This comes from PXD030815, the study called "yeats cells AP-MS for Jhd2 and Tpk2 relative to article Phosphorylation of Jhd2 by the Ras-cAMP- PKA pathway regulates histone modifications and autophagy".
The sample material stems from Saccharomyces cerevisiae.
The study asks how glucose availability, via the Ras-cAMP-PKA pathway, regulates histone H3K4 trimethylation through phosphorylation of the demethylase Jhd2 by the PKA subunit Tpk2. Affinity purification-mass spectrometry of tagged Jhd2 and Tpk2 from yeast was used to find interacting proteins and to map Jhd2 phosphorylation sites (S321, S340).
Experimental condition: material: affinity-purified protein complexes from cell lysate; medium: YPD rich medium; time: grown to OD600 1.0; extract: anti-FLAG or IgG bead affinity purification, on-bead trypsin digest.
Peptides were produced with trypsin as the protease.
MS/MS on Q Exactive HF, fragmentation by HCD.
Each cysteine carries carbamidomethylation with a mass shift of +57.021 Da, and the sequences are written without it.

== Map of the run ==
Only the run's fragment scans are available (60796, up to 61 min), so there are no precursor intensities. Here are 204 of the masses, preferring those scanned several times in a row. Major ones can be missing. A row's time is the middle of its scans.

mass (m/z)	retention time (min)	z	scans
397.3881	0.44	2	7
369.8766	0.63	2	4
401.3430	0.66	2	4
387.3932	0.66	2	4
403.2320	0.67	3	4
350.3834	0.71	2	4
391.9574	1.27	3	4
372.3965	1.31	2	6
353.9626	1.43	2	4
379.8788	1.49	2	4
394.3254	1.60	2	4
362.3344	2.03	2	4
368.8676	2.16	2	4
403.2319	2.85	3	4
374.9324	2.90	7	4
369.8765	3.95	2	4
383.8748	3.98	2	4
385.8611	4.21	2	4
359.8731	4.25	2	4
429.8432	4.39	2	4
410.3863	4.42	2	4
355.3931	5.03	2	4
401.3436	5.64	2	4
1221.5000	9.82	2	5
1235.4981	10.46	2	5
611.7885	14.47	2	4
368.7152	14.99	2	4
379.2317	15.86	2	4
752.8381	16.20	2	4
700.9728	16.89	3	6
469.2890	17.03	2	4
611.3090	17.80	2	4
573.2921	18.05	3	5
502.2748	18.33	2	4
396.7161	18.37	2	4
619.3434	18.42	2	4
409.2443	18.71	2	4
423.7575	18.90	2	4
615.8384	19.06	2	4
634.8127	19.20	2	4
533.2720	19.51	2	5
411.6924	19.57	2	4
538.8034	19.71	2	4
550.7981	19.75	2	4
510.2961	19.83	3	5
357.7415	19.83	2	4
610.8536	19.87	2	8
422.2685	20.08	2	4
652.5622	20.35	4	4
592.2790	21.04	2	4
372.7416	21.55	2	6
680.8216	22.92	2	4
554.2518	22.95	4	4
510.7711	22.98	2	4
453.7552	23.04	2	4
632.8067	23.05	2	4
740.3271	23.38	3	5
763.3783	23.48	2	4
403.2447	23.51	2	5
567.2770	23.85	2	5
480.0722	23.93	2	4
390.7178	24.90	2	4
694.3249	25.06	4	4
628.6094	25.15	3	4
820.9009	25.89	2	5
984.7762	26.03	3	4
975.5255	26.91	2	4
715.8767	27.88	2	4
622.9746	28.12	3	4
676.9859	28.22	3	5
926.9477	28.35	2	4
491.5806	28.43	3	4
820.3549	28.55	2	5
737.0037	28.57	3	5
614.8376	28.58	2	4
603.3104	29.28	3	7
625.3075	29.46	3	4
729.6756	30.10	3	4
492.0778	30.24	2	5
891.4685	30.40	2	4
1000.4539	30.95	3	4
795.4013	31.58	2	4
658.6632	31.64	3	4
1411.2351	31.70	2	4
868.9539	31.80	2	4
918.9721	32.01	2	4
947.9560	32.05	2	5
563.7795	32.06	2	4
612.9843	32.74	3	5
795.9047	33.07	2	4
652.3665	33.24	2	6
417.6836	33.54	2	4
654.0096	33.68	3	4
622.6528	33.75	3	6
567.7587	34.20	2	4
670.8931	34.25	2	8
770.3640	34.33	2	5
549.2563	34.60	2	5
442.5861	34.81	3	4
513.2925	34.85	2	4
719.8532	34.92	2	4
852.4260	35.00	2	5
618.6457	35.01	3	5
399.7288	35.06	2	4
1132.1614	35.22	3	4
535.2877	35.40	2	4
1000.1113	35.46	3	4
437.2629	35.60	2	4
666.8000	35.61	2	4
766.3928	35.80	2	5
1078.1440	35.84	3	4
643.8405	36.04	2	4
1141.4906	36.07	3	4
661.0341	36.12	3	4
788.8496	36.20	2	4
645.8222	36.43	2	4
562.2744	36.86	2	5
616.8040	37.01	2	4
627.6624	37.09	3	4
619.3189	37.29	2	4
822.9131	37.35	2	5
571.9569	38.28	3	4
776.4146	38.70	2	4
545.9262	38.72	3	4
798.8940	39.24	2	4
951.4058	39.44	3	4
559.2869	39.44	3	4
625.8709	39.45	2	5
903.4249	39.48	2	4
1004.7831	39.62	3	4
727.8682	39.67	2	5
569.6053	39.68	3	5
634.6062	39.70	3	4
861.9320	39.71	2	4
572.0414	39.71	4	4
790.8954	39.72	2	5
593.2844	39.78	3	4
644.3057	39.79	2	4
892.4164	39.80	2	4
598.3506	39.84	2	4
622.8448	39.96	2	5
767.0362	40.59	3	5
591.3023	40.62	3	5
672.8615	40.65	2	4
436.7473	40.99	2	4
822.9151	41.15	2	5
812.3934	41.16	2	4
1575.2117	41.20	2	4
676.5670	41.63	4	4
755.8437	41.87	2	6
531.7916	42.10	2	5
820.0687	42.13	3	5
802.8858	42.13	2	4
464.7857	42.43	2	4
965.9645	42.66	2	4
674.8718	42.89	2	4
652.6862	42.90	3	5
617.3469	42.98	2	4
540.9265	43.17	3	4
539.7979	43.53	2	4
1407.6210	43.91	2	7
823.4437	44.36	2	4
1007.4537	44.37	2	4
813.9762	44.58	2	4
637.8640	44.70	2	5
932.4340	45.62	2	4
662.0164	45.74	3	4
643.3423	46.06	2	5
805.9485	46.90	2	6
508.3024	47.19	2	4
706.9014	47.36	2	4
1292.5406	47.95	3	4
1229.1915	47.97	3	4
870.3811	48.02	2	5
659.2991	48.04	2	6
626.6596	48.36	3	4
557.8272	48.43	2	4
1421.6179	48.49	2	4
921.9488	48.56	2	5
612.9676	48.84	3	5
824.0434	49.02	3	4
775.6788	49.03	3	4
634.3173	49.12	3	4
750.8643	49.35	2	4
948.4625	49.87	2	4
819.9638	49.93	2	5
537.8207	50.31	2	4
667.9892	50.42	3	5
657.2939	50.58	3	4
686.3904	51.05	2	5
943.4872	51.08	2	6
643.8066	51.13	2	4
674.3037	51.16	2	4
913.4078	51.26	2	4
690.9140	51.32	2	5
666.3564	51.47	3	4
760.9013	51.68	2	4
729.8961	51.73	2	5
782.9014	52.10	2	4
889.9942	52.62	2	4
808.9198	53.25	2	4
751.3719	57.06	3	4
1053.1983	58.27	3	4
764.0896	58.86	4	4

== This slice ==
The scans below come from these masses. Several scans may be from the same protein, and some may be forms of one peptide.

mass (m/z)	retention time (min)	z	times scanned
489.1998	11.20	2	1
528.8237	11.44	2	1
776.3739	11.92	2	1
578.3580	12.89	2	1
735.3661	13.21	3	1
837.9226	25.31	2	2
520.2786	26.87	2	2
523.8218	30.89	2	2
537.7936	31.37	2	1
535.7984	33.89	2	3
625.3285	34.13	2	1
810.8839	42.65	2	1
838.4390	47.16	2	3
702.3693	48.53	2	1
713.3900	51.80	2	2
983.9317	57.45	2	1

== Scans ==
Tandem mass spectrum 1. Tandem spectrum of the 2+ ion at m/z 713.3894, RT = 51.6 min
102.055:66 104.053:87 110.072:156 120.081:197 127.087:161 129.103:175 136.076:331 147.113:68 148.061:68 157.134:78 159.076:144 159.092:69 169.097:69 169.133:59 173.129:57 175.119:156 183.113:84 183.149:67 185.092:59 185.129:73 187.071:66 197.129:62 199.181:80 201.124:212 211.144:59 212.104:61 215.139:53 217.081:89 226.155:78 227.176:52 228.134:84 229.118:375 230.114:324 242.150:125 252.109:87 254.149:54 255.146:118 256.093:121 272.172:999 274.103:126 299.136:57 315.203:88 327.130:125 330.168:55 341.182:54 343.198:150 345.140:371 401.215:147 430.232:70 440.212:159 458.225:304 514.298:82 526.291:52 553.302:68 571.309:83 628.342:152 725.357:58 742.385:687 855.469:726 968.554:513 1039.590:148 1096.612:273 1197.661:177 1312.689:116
Marked peaks: 175.119 [y1]; 272.172 [y2]; 401.215 [y3]; 514.298 [y4]; 628.342 [y5]; 742.385 [y6]; 855.469 [y7]; 968.554 [y8]; 1039.590 [y9]; 1096.612 [y10]; 1197.661 [y11]; 1312.689 [y12]; 229.118 [b2]; 330.168 [b3]; 458.225 [b5]; 571.309 [b6]; 255.146 [y2-NH3]; 725.357 [y6-NH3]; 440.212 [b5-H2O]; 553.302 [b6-H2O]; 201.124 [a2]; 430.232 [a5]; 157.134 [int(AL-CO)]; 159.076 [int(TG)]; 185.129 [int(AL)]; 199.181 [int(LI-CO)]; 212.104 [int(TGA-H2O)]; 217.081 [int(DT)]; 227.176 [int(LI)]; 228.134 [int(IN)]; 230.114 [int(TGA)]; 242.150 [int(GAL)]; 256.093 [int(DTG-H2O)]; 274.103 [int(DTG)]; 343.198 [int(TGAL)]; 345.140 [int(DTGA)]; 102.055 [E immonium]
Putative IDs:
1) IDTGALINNLEPR | near certain
Source protein: Ubiquitin carboxyl-terminal hydrolase RPN11 (RPN11, P43588)

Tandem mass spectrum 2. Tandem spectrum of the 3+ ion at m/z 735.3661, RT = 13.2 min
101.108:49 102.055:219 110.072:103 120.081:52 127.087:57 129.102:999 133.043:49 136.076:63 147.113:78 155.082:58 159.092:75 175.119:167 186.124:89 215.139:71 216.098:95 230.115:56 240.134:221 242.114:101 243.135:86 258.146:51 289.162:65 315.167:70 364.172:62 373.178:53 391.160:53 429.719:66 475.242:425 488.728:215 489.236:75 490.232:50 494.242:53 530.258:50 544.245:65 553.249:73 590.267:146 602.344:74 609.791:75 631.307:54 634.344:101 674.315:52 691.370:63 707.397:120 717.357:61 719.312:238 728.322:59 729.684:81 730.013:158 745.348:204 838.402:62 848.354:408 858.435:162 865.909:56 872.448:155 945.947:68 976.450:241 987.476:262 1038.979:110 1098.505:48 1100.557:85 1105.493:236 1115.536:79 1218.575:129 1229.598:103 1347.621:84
Marked peaks: 175.119 [y1]; 289.162 [y2]; 475.242 [y3]; 590.267 [y4]; 719.312 [y5]; 848.354 [y6]; 976.450 [y7]; 488.728 [y7^2]; 1105.493 [y8]; 553.249 [y8^2]; 1218.575 [y9]; 609.791 [y9^2]; 1347.621 [y10]; 674.315 [y10^2]; 186.124 [b2]; 315.167 [b3]; 530.258 [b5]; 631.307 [b6]; 544.245 [y8-H2O^2]; 101.108 [a1]; 729.684 [p-NH3^3]; 102.055 [E immonium]; 159.092 [W immonium]; 730.013 [p-NH3^3 M+1]
Putative IDs:
1) KGESQTIIEIEKEEDWNR | near certain
Source protein: a variant or close relative of T-complex protein 1 subunit gamma (CCT3, P39077)

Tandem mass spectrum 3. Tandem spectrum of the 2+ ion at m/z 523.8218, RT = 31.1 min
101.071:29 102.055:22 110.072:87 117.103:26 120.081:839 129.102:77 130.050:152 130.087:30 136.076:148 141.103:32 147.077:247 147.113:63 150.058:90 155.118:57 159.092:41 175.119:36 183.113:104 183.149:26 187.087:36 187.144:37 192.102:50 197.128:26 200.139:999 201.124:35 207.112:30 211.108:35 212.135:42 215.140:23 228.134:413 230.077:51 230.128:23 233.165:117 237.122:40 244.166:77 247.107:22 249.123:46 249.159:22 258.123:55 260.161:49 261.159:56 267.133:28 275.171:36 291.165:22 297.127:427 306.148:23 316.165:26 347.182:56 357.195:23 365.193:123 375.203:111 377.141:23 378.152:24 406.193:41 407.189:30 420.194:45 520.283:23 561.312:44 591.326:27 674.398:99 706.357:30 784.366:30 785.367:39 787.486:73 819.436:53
Marked peaks: 147.077 [y1]; 260.161 [y2]; 228.134 [b2]; 365.193 [b3]; 561.312 [b5]; 674.398 [b6]; 787.486 [b7]; 130.050 [y1-NH3]; 211.108 [b2-NH3]; 347.182 [b3-H2O]; 200.139 [a2]; 197.128 [int(PV)]; 101.071 [Q immonium]; 110.072 [H immonium]
Putative IDs:
1) NIHPVIIIQ | near certain
Source protein: T-complex protein 1 subunit gamma (CCT3, P39077)

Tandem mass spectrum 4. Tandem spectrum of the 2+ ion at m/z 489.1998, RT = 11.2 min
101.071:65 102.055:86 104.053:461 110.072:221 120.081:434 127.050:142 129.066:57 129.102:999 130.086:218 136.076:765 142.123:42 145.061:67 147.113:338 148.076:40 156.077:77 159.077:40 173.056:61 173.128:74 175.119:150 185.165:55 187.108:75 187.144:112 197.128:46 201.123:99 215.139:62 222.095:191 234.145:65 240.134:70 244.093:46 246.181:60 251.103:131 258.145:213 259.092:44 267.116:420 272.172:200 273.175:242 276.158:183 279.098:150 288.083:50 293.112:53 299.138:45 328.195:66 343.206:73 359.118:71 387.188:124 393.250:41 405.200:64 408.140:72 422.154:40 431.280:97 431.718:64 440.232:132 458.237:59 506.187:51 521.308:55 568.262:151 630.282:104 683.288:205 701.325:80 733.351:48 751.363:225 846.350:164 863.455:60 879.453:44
Marked peaks: 147.113 [y1]; 276.158 [y2]; 405.200 [y3]; 568.262 [y4]; 683.288 [y5]; 846.350 [y6]; 129.102 [y1-H2O]; 130.086 [y1-NH3]; 258.145 [y2-H2O]; 387.188 [y3-H2O]; 267.116 [a2]; 408.140 [int(DYE)]; 422.154 [int(YEE)]; 102.055 [E immonium]; 104.053 [M immonium]; 136.076 [Y immonium]
Putative IDs:
1) MYDYEEK | near certain
Source protein: Ubiquitin carboxyl-terminal hydrolase RPN11 (RPN11, P43588)

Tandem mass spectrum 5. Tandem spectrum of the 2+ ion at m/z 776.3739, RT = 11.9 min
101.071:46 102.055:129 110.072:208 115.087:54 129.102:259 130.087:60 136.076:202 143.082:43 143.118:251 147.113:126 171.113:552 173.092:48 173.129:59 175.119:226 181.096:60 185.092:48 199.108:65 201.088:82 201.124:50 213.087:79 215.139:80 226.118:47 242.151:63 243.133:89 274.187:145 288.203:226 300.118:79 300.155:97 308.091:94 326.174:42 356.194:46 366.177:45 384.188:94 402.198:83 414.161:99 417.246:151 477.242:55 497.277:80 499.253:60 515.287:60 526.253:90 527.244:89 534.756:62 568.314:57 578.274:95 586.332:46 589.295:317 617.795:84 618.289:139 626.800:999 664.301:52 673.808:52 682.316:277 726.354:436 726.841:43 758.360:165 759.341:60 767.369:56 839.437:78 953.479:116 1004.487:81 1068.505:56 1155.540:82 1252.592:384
Marked peaks: 175.119 [y1]; 288.203 [y2]; 417.246 [y3]; 589.295 [y5]; 726.354 [y6]; 839.437 [y7]; 953.479 [y8]; 477.242 [y8^2]; 1068.505 [y9]; 534.756 [y9^2]; 1155.540 [y10]; 578.274 [y10^2]; 1252.592 [y11]; 626.800 [y11^2]; 726.841 [y13^2]; 171.113 [b2]; 300.155 [b3]; 617.795 [y11-H2O^2]; 618.289 [y11-NH3^2]; 682.316 [y12-H2O^2]; 143.118 [a2]; 767.369 [p-H2O^2]; 173.092 [int(AE-CO)]; 185.092 [int(PS)]; 201.088 [int(AE)]; 215.139 [int(EL-CO)]; 243.133 [int(EL)]; 300.118 [int(PSD)]; 414.161 [int(PSDN)]; 527.244 [int(PSDNI)]; 664.301 [int(PSDNIH)]; 102.055 [E immonium]; 110.072 [H immonium]
Putative IDs:
1) VAEPSDNIHGDELR | near certain
Source protein: mRNA 3'-end-processing protein RNA14 (RNA14, P25298)

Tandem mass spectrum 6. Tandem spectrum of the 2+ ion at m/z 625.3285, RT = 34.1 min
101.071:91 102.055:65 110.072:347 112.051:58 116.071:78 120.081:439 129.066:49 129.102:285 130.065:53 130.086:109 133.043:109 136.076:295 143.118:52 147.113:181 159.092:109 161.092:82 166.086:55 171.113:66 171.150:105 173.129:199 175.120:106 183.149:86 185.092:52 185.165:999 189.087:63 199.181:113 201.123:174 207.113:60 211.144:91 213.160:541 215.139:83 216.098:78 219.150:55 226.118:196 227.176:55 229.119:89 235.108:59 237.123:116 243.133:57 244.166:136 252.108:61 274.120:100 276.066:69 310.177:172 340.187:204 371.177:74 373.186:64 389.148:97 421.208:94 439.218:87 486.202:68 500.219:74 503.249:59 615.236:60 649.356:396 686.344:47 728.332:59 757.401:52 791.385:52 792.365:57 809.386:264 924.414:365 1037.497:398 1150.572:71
Marked peaks: 147.113 [y1]; 310.177 [y2]; 439.218 [y3]; 649.356 [y5]; 809.386 [y6]; 924.414 [y7]; 1037.497 [y8]; 1150.572 [y9]; 213.160 [b2]; 129.102 [y1-H2O]; 130.086 [y1-NH3]; 421.208 [y3-H2O]; 792.365 [y6-NH3]; 185.165 [a2]; 183.149 [int(PL-CO)]; 199.181 [int(LL-CO)]; 201.123 [int(LD-CO)]; 211.144 [int(PL)]; 215.139 [int(LE-CO)]; 227.176 [int(LL)]; 229.119 [int(LD)]; 243.133 [int(LE)]; 276.066 [int(DC)]; 340.187 [int(PLE)]; 371.177 [int(CPL)]; 389.148 [int(LDC)]; 486.202 [int(LDCP)]; 500.219 [int(CPLE)]; 503.249 [int(PLEY)]; 102.055 [E immonium]; 133.043 [C(cam) immonium]; 136.076 [Y immonium]
Putative IDs:
1) VLLDCPLEYK | near certain
Source protein: T-complex protein 1 subunit gamma (CCT3, P39077)

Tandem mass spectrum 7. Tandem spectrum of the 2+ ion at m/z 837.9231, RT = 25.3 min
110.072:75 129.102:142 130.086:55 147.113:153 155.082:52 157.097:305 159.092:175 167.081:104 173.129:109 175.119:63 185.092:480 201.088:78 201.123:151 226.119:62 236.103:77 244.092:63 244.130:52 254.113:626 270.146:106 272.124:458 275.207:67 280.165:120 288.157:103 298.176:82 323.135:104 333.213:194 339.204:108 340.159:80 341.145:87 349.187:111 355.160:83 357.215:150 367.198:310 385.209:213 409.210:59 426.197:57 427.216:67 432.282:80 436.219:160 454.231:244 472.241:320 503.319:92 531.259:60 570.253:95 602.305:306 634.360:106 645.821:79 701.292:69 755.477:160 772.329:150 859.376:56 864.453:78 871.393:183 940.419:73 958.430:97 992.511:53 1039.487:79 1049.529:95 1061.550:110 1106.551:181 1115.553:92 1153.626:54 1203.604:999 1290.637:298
Marked peaks: 147.113 [y1]; 333.213 [y3]; 432.282 [y4]; 503.319 [y5]; 634.360 [y6]; 864.453 [y8]; 992.511 [y10]; 1049.529 [y11]; 1106.551 [y12]; 1203.604 [y13]; 602.305 [y13^2]; 1290.637 [y14]; 645.821 [y14^2]; 185.092 [b2]; 272.124 [b3]; 385.209 [b4]; 472.241 [b5]; 129.102 [y1-H2O]; 130.086 [y1-NH3]; 167.081 [b2-H2O]; 254.113 [b3-H2O]; 367.198 [b4-H2O]; 454.231 [b5-H2O]; 157.097 [a2]; 244.130 [a3]; 357.215 [a4]; 155.082 [int(PG)]; 173.129 [int(SL-CO)]; 201.123 [int(SL)]; 270.146 [int(SLS-H2O)]; 280.165 [int(PSL-H2O)]; 288.157 [int(SLS)]; 298.176 [int(PSL)]; 340.159 [int(PGGGA)]
Putative IDs:
1) SPSLSPGGGATEMAVSVK | near certain
Source protein: T-complex protein 1 subunit gamma (CCT3, P39077)

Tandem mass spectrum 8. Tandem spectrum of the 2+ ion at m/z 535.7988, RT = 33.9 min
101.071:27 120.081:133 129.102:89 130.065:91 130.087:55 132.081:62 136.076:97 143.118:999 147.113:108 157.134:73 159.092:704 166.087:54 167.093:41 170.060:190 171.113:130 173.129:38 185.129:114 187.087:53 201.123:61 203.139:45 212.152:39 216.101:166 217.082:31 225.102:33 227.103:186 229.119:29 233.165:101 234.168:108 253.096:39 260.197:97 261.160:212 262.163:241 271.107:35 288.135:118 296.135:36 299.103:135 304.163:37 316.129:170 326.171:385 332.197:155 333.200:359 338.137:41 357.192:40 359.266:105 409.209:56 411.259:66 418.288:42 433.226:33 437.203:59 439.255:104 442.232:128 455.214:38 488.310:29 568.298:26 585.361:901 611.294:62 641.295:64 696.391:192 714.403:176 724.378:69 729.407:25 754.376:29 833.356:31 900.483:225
Marked peaks: 147.113 [y1]; 260.197 [y2]; 359.266 [y3]; 488.310 [y4]; 585.361 [y5]; 714.403 [y6]; 900.483 [y7]; 171.113 [b2]; 357.192 [b3]; 129.102 [y1-H2O]; 130.087 [y1-NH3]; 696.391 [y6-H2O]; 442.232 [y7-NH3^2]; 143.118 [a2]; 201.123 [int(EV-CO)]; 227.103 [int(EP)]; 229.119 [int(EV)]; 288.135 [int(WE-CO)]; 316.129 [int(WE)]; 326.171 [int(PEV)]; 439.255 [int(PEVI)]; 455.214 [int(EPEV)]; 159.092 [W immonium]
Putative IDs:
1) GIWEPEVIK | near certain
Source protein: T-complex protein 1 subunit gamma (CCT3, P39077)

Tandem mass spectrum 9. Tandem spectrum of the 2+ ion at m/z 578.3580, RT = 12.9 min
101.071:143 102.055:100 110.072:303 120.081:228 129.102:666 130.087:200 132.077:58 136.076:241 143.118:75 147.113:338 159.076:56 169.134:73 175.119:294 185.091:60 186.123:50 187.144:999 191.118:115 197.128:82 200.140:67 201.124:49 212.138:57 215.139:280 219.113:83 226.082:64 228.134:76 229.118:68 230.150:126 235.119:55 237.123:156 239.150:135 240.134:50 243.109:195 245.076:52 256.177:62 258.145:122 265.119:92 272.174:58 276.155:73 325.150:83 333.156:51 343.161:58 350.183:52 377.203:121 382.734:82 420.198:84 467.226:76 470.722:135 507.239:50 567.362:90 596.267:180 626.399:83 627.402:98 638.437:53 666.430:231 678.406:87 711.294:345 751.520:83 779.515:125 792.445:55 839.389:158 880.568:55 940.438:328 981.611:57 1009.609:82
Marked peaks: 147.113 [y1]; 276.155 [y2]; 377.203 [y3]; 256.177 [b2]; 567.362 [b5]; 666.430 [b6]; 779.515 [b7]; 880.568 [b8]; 1009.609 [b9]; 129.102 [y1-H2O]; 130.087 [y1-NH3]; 258.145 [y2-H2O]; 239.150 [b2-NH3]; 638.437 [a6]; 751.520 [a7]; 981.611 [a9]; 102.055 [E immonium]
Putative IDs:
1) VRPTLVITEK | near certain
Source protein: T-complex protein 1 subunit gamma (CCT3, P39077)

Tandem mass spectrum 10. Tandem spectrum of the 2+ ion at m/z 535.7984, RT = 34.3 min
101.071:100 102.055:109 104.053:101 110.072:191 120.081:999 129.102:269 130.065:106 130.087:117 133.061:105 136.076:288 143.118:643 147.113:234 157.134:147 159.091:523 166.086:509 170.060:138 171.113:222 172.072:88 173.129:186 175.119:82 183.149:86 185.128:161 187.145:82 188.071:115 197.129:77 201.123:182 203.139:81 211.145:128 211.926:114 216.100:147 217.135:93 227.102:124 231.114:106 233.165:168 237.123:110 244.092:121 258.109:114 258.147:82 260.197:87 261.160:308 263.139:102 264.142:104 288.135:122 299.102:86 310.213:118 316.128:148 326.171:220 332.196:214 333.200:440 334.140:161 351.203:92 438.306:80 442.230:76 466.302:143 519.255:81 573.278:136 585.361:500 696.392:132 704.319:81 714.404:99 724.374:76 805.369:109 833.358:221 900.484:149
The same precursor as scan 8 and at about the same time. The peaks in common include that scan's b2, y1, y2, y5, y6 and y7.
Marked peaks: 147.113 [y1]; 260.197 [y2]; 585.361 [y5]; 714.404 [y6]; 900.484 [y7]; 171.113 [b2]; 129.102 [y1-H2O]; 130.087 [y1-NH3]; 696.392 [y6-H2O]; 442.230 [y7-NH3^2]; 143.118 [a2]; 326.171 [int(PEV)]; 102.055 [E immonium]; 159.091 [W immonium]
Putative IDs:
1) GIWEPEVIK | near certain
Source protein: T-complex protein 1 subunit gamma (CCT3, P39077)

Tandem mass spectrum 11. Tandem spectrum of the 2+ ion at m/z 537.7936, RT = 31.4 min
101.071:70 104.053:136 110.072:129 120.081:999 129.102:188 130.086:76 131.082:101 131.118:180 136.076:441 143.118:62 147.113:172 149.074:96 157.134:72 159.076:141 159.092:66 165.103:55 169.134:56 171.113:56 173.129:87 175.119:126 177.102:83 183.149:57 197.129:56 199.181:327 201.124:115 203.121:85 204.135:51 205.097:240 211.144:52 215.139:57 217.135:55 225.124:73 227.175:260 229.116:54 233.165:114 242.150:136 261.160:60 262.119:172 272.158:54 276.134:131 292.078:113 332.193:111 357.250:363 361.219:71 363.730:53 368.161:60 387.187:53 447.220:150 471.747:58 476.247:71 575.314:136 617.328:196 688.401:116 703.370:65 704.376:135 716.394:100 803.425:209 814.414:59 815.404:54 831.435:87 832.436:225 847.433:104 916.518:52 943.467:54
Marked peaks: 175.119 [y1]; 361.219 [y3]; 476.247 [y4]; 575.314 [y5]; 688.401 [y6]; 803.425 [y7]; 916.518 [y8]; 159.076 [b2]; 272.158 [b3]; 387.187 [b4]; 131.082 [a2]
Putative IDs:
1) SAIDIVDSVR | very likely
Source protein: DNA-directed RNA polymerase I subunit RPA49 (RPA49, Q01080)

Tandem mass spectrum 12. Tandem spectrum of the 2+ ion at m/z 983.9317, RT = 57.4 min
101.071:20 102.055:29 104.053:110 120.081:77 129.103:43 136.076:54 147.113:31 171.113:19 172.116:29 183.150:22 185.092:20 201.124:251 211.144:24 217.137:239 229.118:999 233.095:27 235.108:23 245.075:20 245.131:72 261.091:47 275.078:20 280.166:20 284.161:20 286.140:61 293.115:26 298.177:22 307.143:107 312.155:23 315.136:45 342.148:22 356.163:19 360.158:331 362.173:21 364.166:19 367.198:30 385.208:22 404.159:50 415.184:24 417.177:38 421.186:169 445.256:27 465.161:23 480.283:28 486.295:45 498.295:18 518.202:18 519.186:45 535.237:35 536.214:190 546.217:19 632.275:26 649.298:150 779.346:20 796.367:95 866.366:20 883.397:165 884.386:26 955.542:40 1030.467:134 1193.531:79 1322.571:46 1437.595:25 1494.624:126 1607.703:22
Marked peaks: 147.113 [y1]; 307.143 [y2]; 421.186 [y3]; 536.214 [y4]; 649.298 [y5]; 796.367 [y6]; 883.397 [y7]; 1030.467 [y8]; 1193.531 [y9]; 1322.571 [y10]; 1437.595 [y11]; 1494.624 [y12]; 1607.703 [y13]; 229.118 [b2]; 360.158 [b3]; 129.103 [y1-H2O]; 404.159 [y3-NH3]; 518.202 [y4-H2O]; 519.186 [y4-NH3]; 632.275 [y5-NH3]; 779.346 [y6-NH3]; 866.366 [y7-NH3]; 342.148 [b3-H2O]; 201.124 [a2]; 171.113 [int(IG)]; 217.137 [int(MI-CO)]; 233.095 [int(EM-CO)]; 235.108 [int(FS)]; 245.075 [int(DE)]; 245.131 [int(MI)]; 261.091 [int(EM)]; 275.078 [int(NC)]; 286.140 [int(IGD)]; 293.115 [int(EY)]; 415.184 [int(IGDE)]; 465.161 [int(GDEY)]; 102.055 [E immonium]; 104.053 [M immonium]; 120.081 [F immonium]; 136.076 [Y immonium]
Putative IDs:
1) VEMIGDEYFSFLDNCK | near certain
Source protein: T-complex protein 1 subunit gamma (CCT3, P39077)

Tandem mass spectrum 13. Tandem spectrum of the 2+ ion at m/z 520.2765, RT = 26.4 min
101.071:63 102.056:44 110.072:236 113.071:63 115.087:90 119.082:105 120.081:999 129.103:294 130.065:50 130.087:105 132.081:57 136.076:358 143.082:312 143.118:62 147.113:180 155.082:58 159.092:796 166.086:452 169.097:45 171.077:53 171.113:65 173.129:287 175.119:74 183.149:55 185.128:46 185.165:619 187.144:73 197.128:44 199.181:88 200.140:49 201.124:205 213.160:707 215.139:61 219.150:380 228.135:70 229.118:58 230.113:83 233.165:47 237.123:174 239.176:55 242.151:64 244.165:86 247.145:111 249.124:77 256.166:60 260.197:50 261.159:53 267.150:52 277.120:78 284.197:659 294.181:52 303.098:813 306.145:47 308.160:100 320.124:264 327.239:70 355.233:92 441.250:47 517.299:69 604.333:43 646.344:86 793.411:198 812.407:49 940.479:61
Marked peaks: 147.113 [y1]; 260.197 [y2]; 517.299 [y4]; 646.344 [y5]; 793.411 [y6]; 940.479 [y7]; 247.145 [b2]; 129.103 [y1-H2O]; 130.087 [y1-NH3]; 219.150 [a2]; 101.071 [Q immonium]; 102.056 [E immonium]; 120.081 [F immonium]
Putative IDs:
1) VFFEEQLK | near certain
Source protein: Deoxyribonuclease Tat-D (YBL055C, P34220)

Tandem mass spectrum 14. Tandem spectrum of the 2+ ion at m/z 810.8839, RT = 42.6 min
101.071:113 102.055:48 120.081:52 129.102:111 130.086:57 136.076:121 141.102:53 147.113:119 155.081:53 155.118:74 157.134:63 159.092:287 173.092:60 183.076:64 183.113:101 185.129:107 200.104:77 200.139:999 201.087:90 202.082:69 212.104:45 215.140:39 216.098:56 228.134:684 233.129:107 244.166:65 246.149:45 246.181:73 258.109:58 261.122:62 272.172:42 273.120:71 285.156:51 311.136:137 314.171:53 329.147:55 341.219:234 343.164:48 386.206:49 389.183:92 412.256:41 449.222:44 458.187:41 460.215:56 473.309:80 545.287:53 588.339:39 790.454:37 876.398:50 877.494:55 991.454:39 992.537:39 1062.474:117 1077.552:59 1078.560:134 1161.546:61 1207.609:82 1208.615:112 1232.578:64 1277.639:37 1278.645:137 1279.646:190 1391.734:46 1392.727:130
Marked peaks: 272.172 [y2]; 545.287 [y4]; 876.398 [y7]; 1062.474 [y9]; 1161.546 [y10]; 1232.578 [y11]; 261.122 [b2]; 389.183 [b3]; 460.215 [b4]; 233.129 [a2]; 101.071 [Q immonium]; 102.055 [E immonium]; 136.076 [Y immonium]
Putative IDs:
1) PYQAVADAMECIPR | likely
Source protein: T-complex protein 1 subunit gamma (CCT3, P39077), if the peptide is right

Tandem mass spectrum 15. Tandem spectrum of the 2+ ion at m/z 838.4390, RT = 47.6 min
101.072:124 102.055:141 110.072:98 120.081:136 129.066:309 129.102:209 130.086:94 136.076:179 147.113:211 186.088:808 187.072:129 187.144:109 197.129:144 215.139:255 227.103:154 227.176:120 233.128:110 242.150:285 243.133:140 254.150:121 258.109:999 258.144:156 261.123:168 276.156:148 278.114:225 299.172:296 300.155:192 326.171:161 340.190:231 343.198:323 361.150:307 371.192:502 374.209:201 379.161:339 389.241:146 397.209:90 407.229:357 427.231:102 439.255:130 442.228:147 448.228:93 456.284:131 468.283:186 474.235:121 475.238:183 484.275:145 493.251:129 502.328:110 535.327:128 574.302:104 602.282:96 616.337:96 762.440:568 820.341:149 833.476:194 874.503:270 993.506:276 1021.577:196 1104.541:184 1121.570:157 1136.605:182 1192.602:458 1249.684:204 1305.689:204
Marked peaks: 147.113 [y1]; 276.156 [y2]; 389.241 [y3]; 502.328 [y4]; 762.440 [y6]; 833.476 [y7]; 993.506 [y8]; 1121.570 [y9]; 1192.602 [y10]; 1305.689 [y11]; 129.066 [b2]; 258.109 [b3]; 371.192 [b4]; 484.275 [b5]; 129.102 [y1-H2O]; 130.086 [y1-NH3]; 258.144 [y2-H2O]; 1104.541 [y9-NH3]; 101.072 [a2]; 343.198 [a4]; 456.284 [a5]; 300.155 [int(GEI)]; 374.209 [int(PYL)]; 616.337 [int(PYLIE)]; 102.055 [E immonium]; 136.076 [Y immonium]
Putative IDs:
1) AGEILAQCAPYLIEK | near certain
Source protein: T-complex protein 1 subunit gamma (CCT3, P39077)

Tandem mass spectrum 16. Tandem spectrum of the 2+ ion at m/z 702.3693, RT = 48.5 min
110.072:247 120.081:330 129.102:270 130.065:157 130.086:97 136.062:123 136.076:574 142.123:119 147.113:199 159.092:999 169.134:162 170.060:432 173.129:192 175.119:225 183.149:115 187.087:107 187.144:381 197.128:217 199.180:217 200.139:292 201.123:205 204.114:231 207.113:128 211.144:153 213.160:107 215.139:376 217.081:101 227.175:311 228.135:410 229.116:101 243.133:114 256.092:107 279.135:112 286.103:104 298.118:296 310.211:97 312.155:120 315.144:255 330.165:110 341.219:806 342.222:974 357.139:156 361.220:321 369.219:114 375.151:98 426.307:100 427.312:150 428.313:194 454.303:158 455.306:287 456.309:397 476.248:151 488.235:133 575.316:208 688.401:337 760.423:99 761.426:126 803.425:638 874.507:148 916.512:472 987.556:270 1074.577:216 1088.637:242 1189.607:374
Compared with scan 11, this peptide measures about 329.15 Da heavier. The peaks in common include that scan's y1, y3, y4, y5, y6, y7 and y8. Moved by the same mass: scan 11's b2 to 488.235 (b5 here).
Marked peaks: 175.119 [y1]; 361.220 [y3]; 476.248 [y4]; 575.316 [y5]; 688.401 [y6]; 803.425 [y7]; 916.512 [y8]; 987.556 [y9]; 1074.577 [y10]; 1189.607 [y11]; 215.139 [b2]; 330.165 [b3]; 488.235 [b5]; 197.128 [b2-H2O]; 312.155 [b3-H2O]; 187.144 [a2]; 375.151 [int(TDSA)]
Putative IDs:
1) LTDSAIDIVDSVR | near certain
Source protein: DNA-directed RNA polymerase I subunit RPA49 (RPA49, Q01080)

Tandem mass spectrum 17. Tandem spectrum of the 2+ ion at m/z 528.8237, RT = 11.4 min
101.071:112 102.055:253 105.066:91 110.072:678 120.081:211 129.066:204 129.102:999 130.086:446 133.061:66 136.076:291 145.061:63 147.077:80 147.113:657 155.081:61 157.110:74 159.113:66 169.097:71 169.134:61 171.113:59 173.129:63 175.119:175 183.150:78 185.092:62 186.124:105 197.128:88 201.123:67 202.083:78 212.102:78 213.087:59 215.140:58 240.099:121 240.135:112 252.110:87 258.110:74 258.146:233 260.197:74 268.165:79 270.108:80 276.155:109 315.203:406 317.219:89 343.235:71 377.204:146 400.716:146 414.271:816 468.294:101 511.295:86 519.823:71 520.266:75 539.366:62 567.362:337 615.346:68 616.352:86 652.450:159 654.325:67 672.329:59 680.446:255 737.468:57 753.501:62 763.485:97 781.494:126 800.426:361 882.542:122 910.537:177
Relative to scan 9, the neutral mass is about 99.07 Da lighter. Shared peaks include scan 9's y1, y2 and y3. Moved by the same mass: scan 9's b5 to 468.294 (b4 here), b6 to 567.362 (b5 here), b7 to 680.446 (b6 here), b8 to 781.494 (b7 here), b9 to 910.537 (b8 here).
Marked peaks: 147.113 [y1]; 276.155 [y2]; 377.204 [y3]; 468.294 [b4]; 567.362 [b5]; 680.446 [b6]; 781.494 [b7]; 910.537 [b8]; 129.102 [y1-H2O]; 130.086 [y1-NH3]; 258.146 [y2-H2O]; 763.485 [b7-H2O]; 539.366 [a5]; 652.450 [a6]; 753.501 [a7]; 882.542 [a8]; 519.823 [p-H2O^2]; 102.055 [E immonium]
Putative IDs:
1) RPTLVITEK | near certain
Source protein: T-complex protein 1 subunit gamma (CCT3, P39077)

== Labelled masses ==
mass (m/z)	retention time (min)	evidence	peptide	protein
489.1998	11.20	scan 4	MYDYEEK	RPN11
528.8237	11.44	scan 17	RPTLVITEK	CCT3
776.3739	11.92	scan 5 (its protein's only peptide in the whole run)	VAEPSDNIHGDELR	RNA14 (rests on one peptide)
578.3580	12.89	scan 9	VRPTLVITEK	CCT3
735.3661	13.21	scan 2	KGESQTIIEIEKEEDWNR	a variant or close relative of CCT3
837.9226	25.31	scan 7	SPSLSPGGGATEMAVSVK	CCT3
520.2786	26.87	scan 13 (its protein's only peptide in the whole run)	VFFEEQLK	YBL055C (rests on one peptide)
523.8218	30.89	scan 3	NIHPVIIIQ	CCT3
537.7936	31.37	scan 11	SAIDIVDSVR	RPA49
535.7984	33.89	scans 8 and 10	GIWEPEVIK	CCT3
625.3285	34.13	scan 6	VLLDCPLEYK	CCT3
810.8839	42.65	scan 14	PYQAVADAMECIPR (uncertain)	CCT3, if the peptide is right
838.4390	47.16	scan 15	AGEILAQCAPYLIEK	CCT3
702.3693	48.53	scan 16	LTDSAIDIVDSVR	RPA49
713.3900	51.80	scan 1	IDTGALINNLEPR	RPN11
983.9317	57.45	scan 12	VEMIGDEYFSFLDNCK	CCT3

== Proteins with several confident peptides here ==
- Scans 1 and 4: 2 peptides of Ubiquitin carboxyl-terminal hydrolase RPN11 (RPN11, P43588). These scans cover residues 159-171 and 227-233 of its 306 residues.
- Scans 2, 3, 6, 7, 8, 9, 10, 12, 15 and 17: 9 peptides of T-complex protein 1 subunit gamma (CCT3, P39077) or of its close relatives. Scan 14 may belong here too.
- Scans 11 and 16: 2 peptides of DNA-directed RNA polymerase I subunit RPA49 (RPA49, Q01080). These scans cover residues 154-166 of its 415 residues.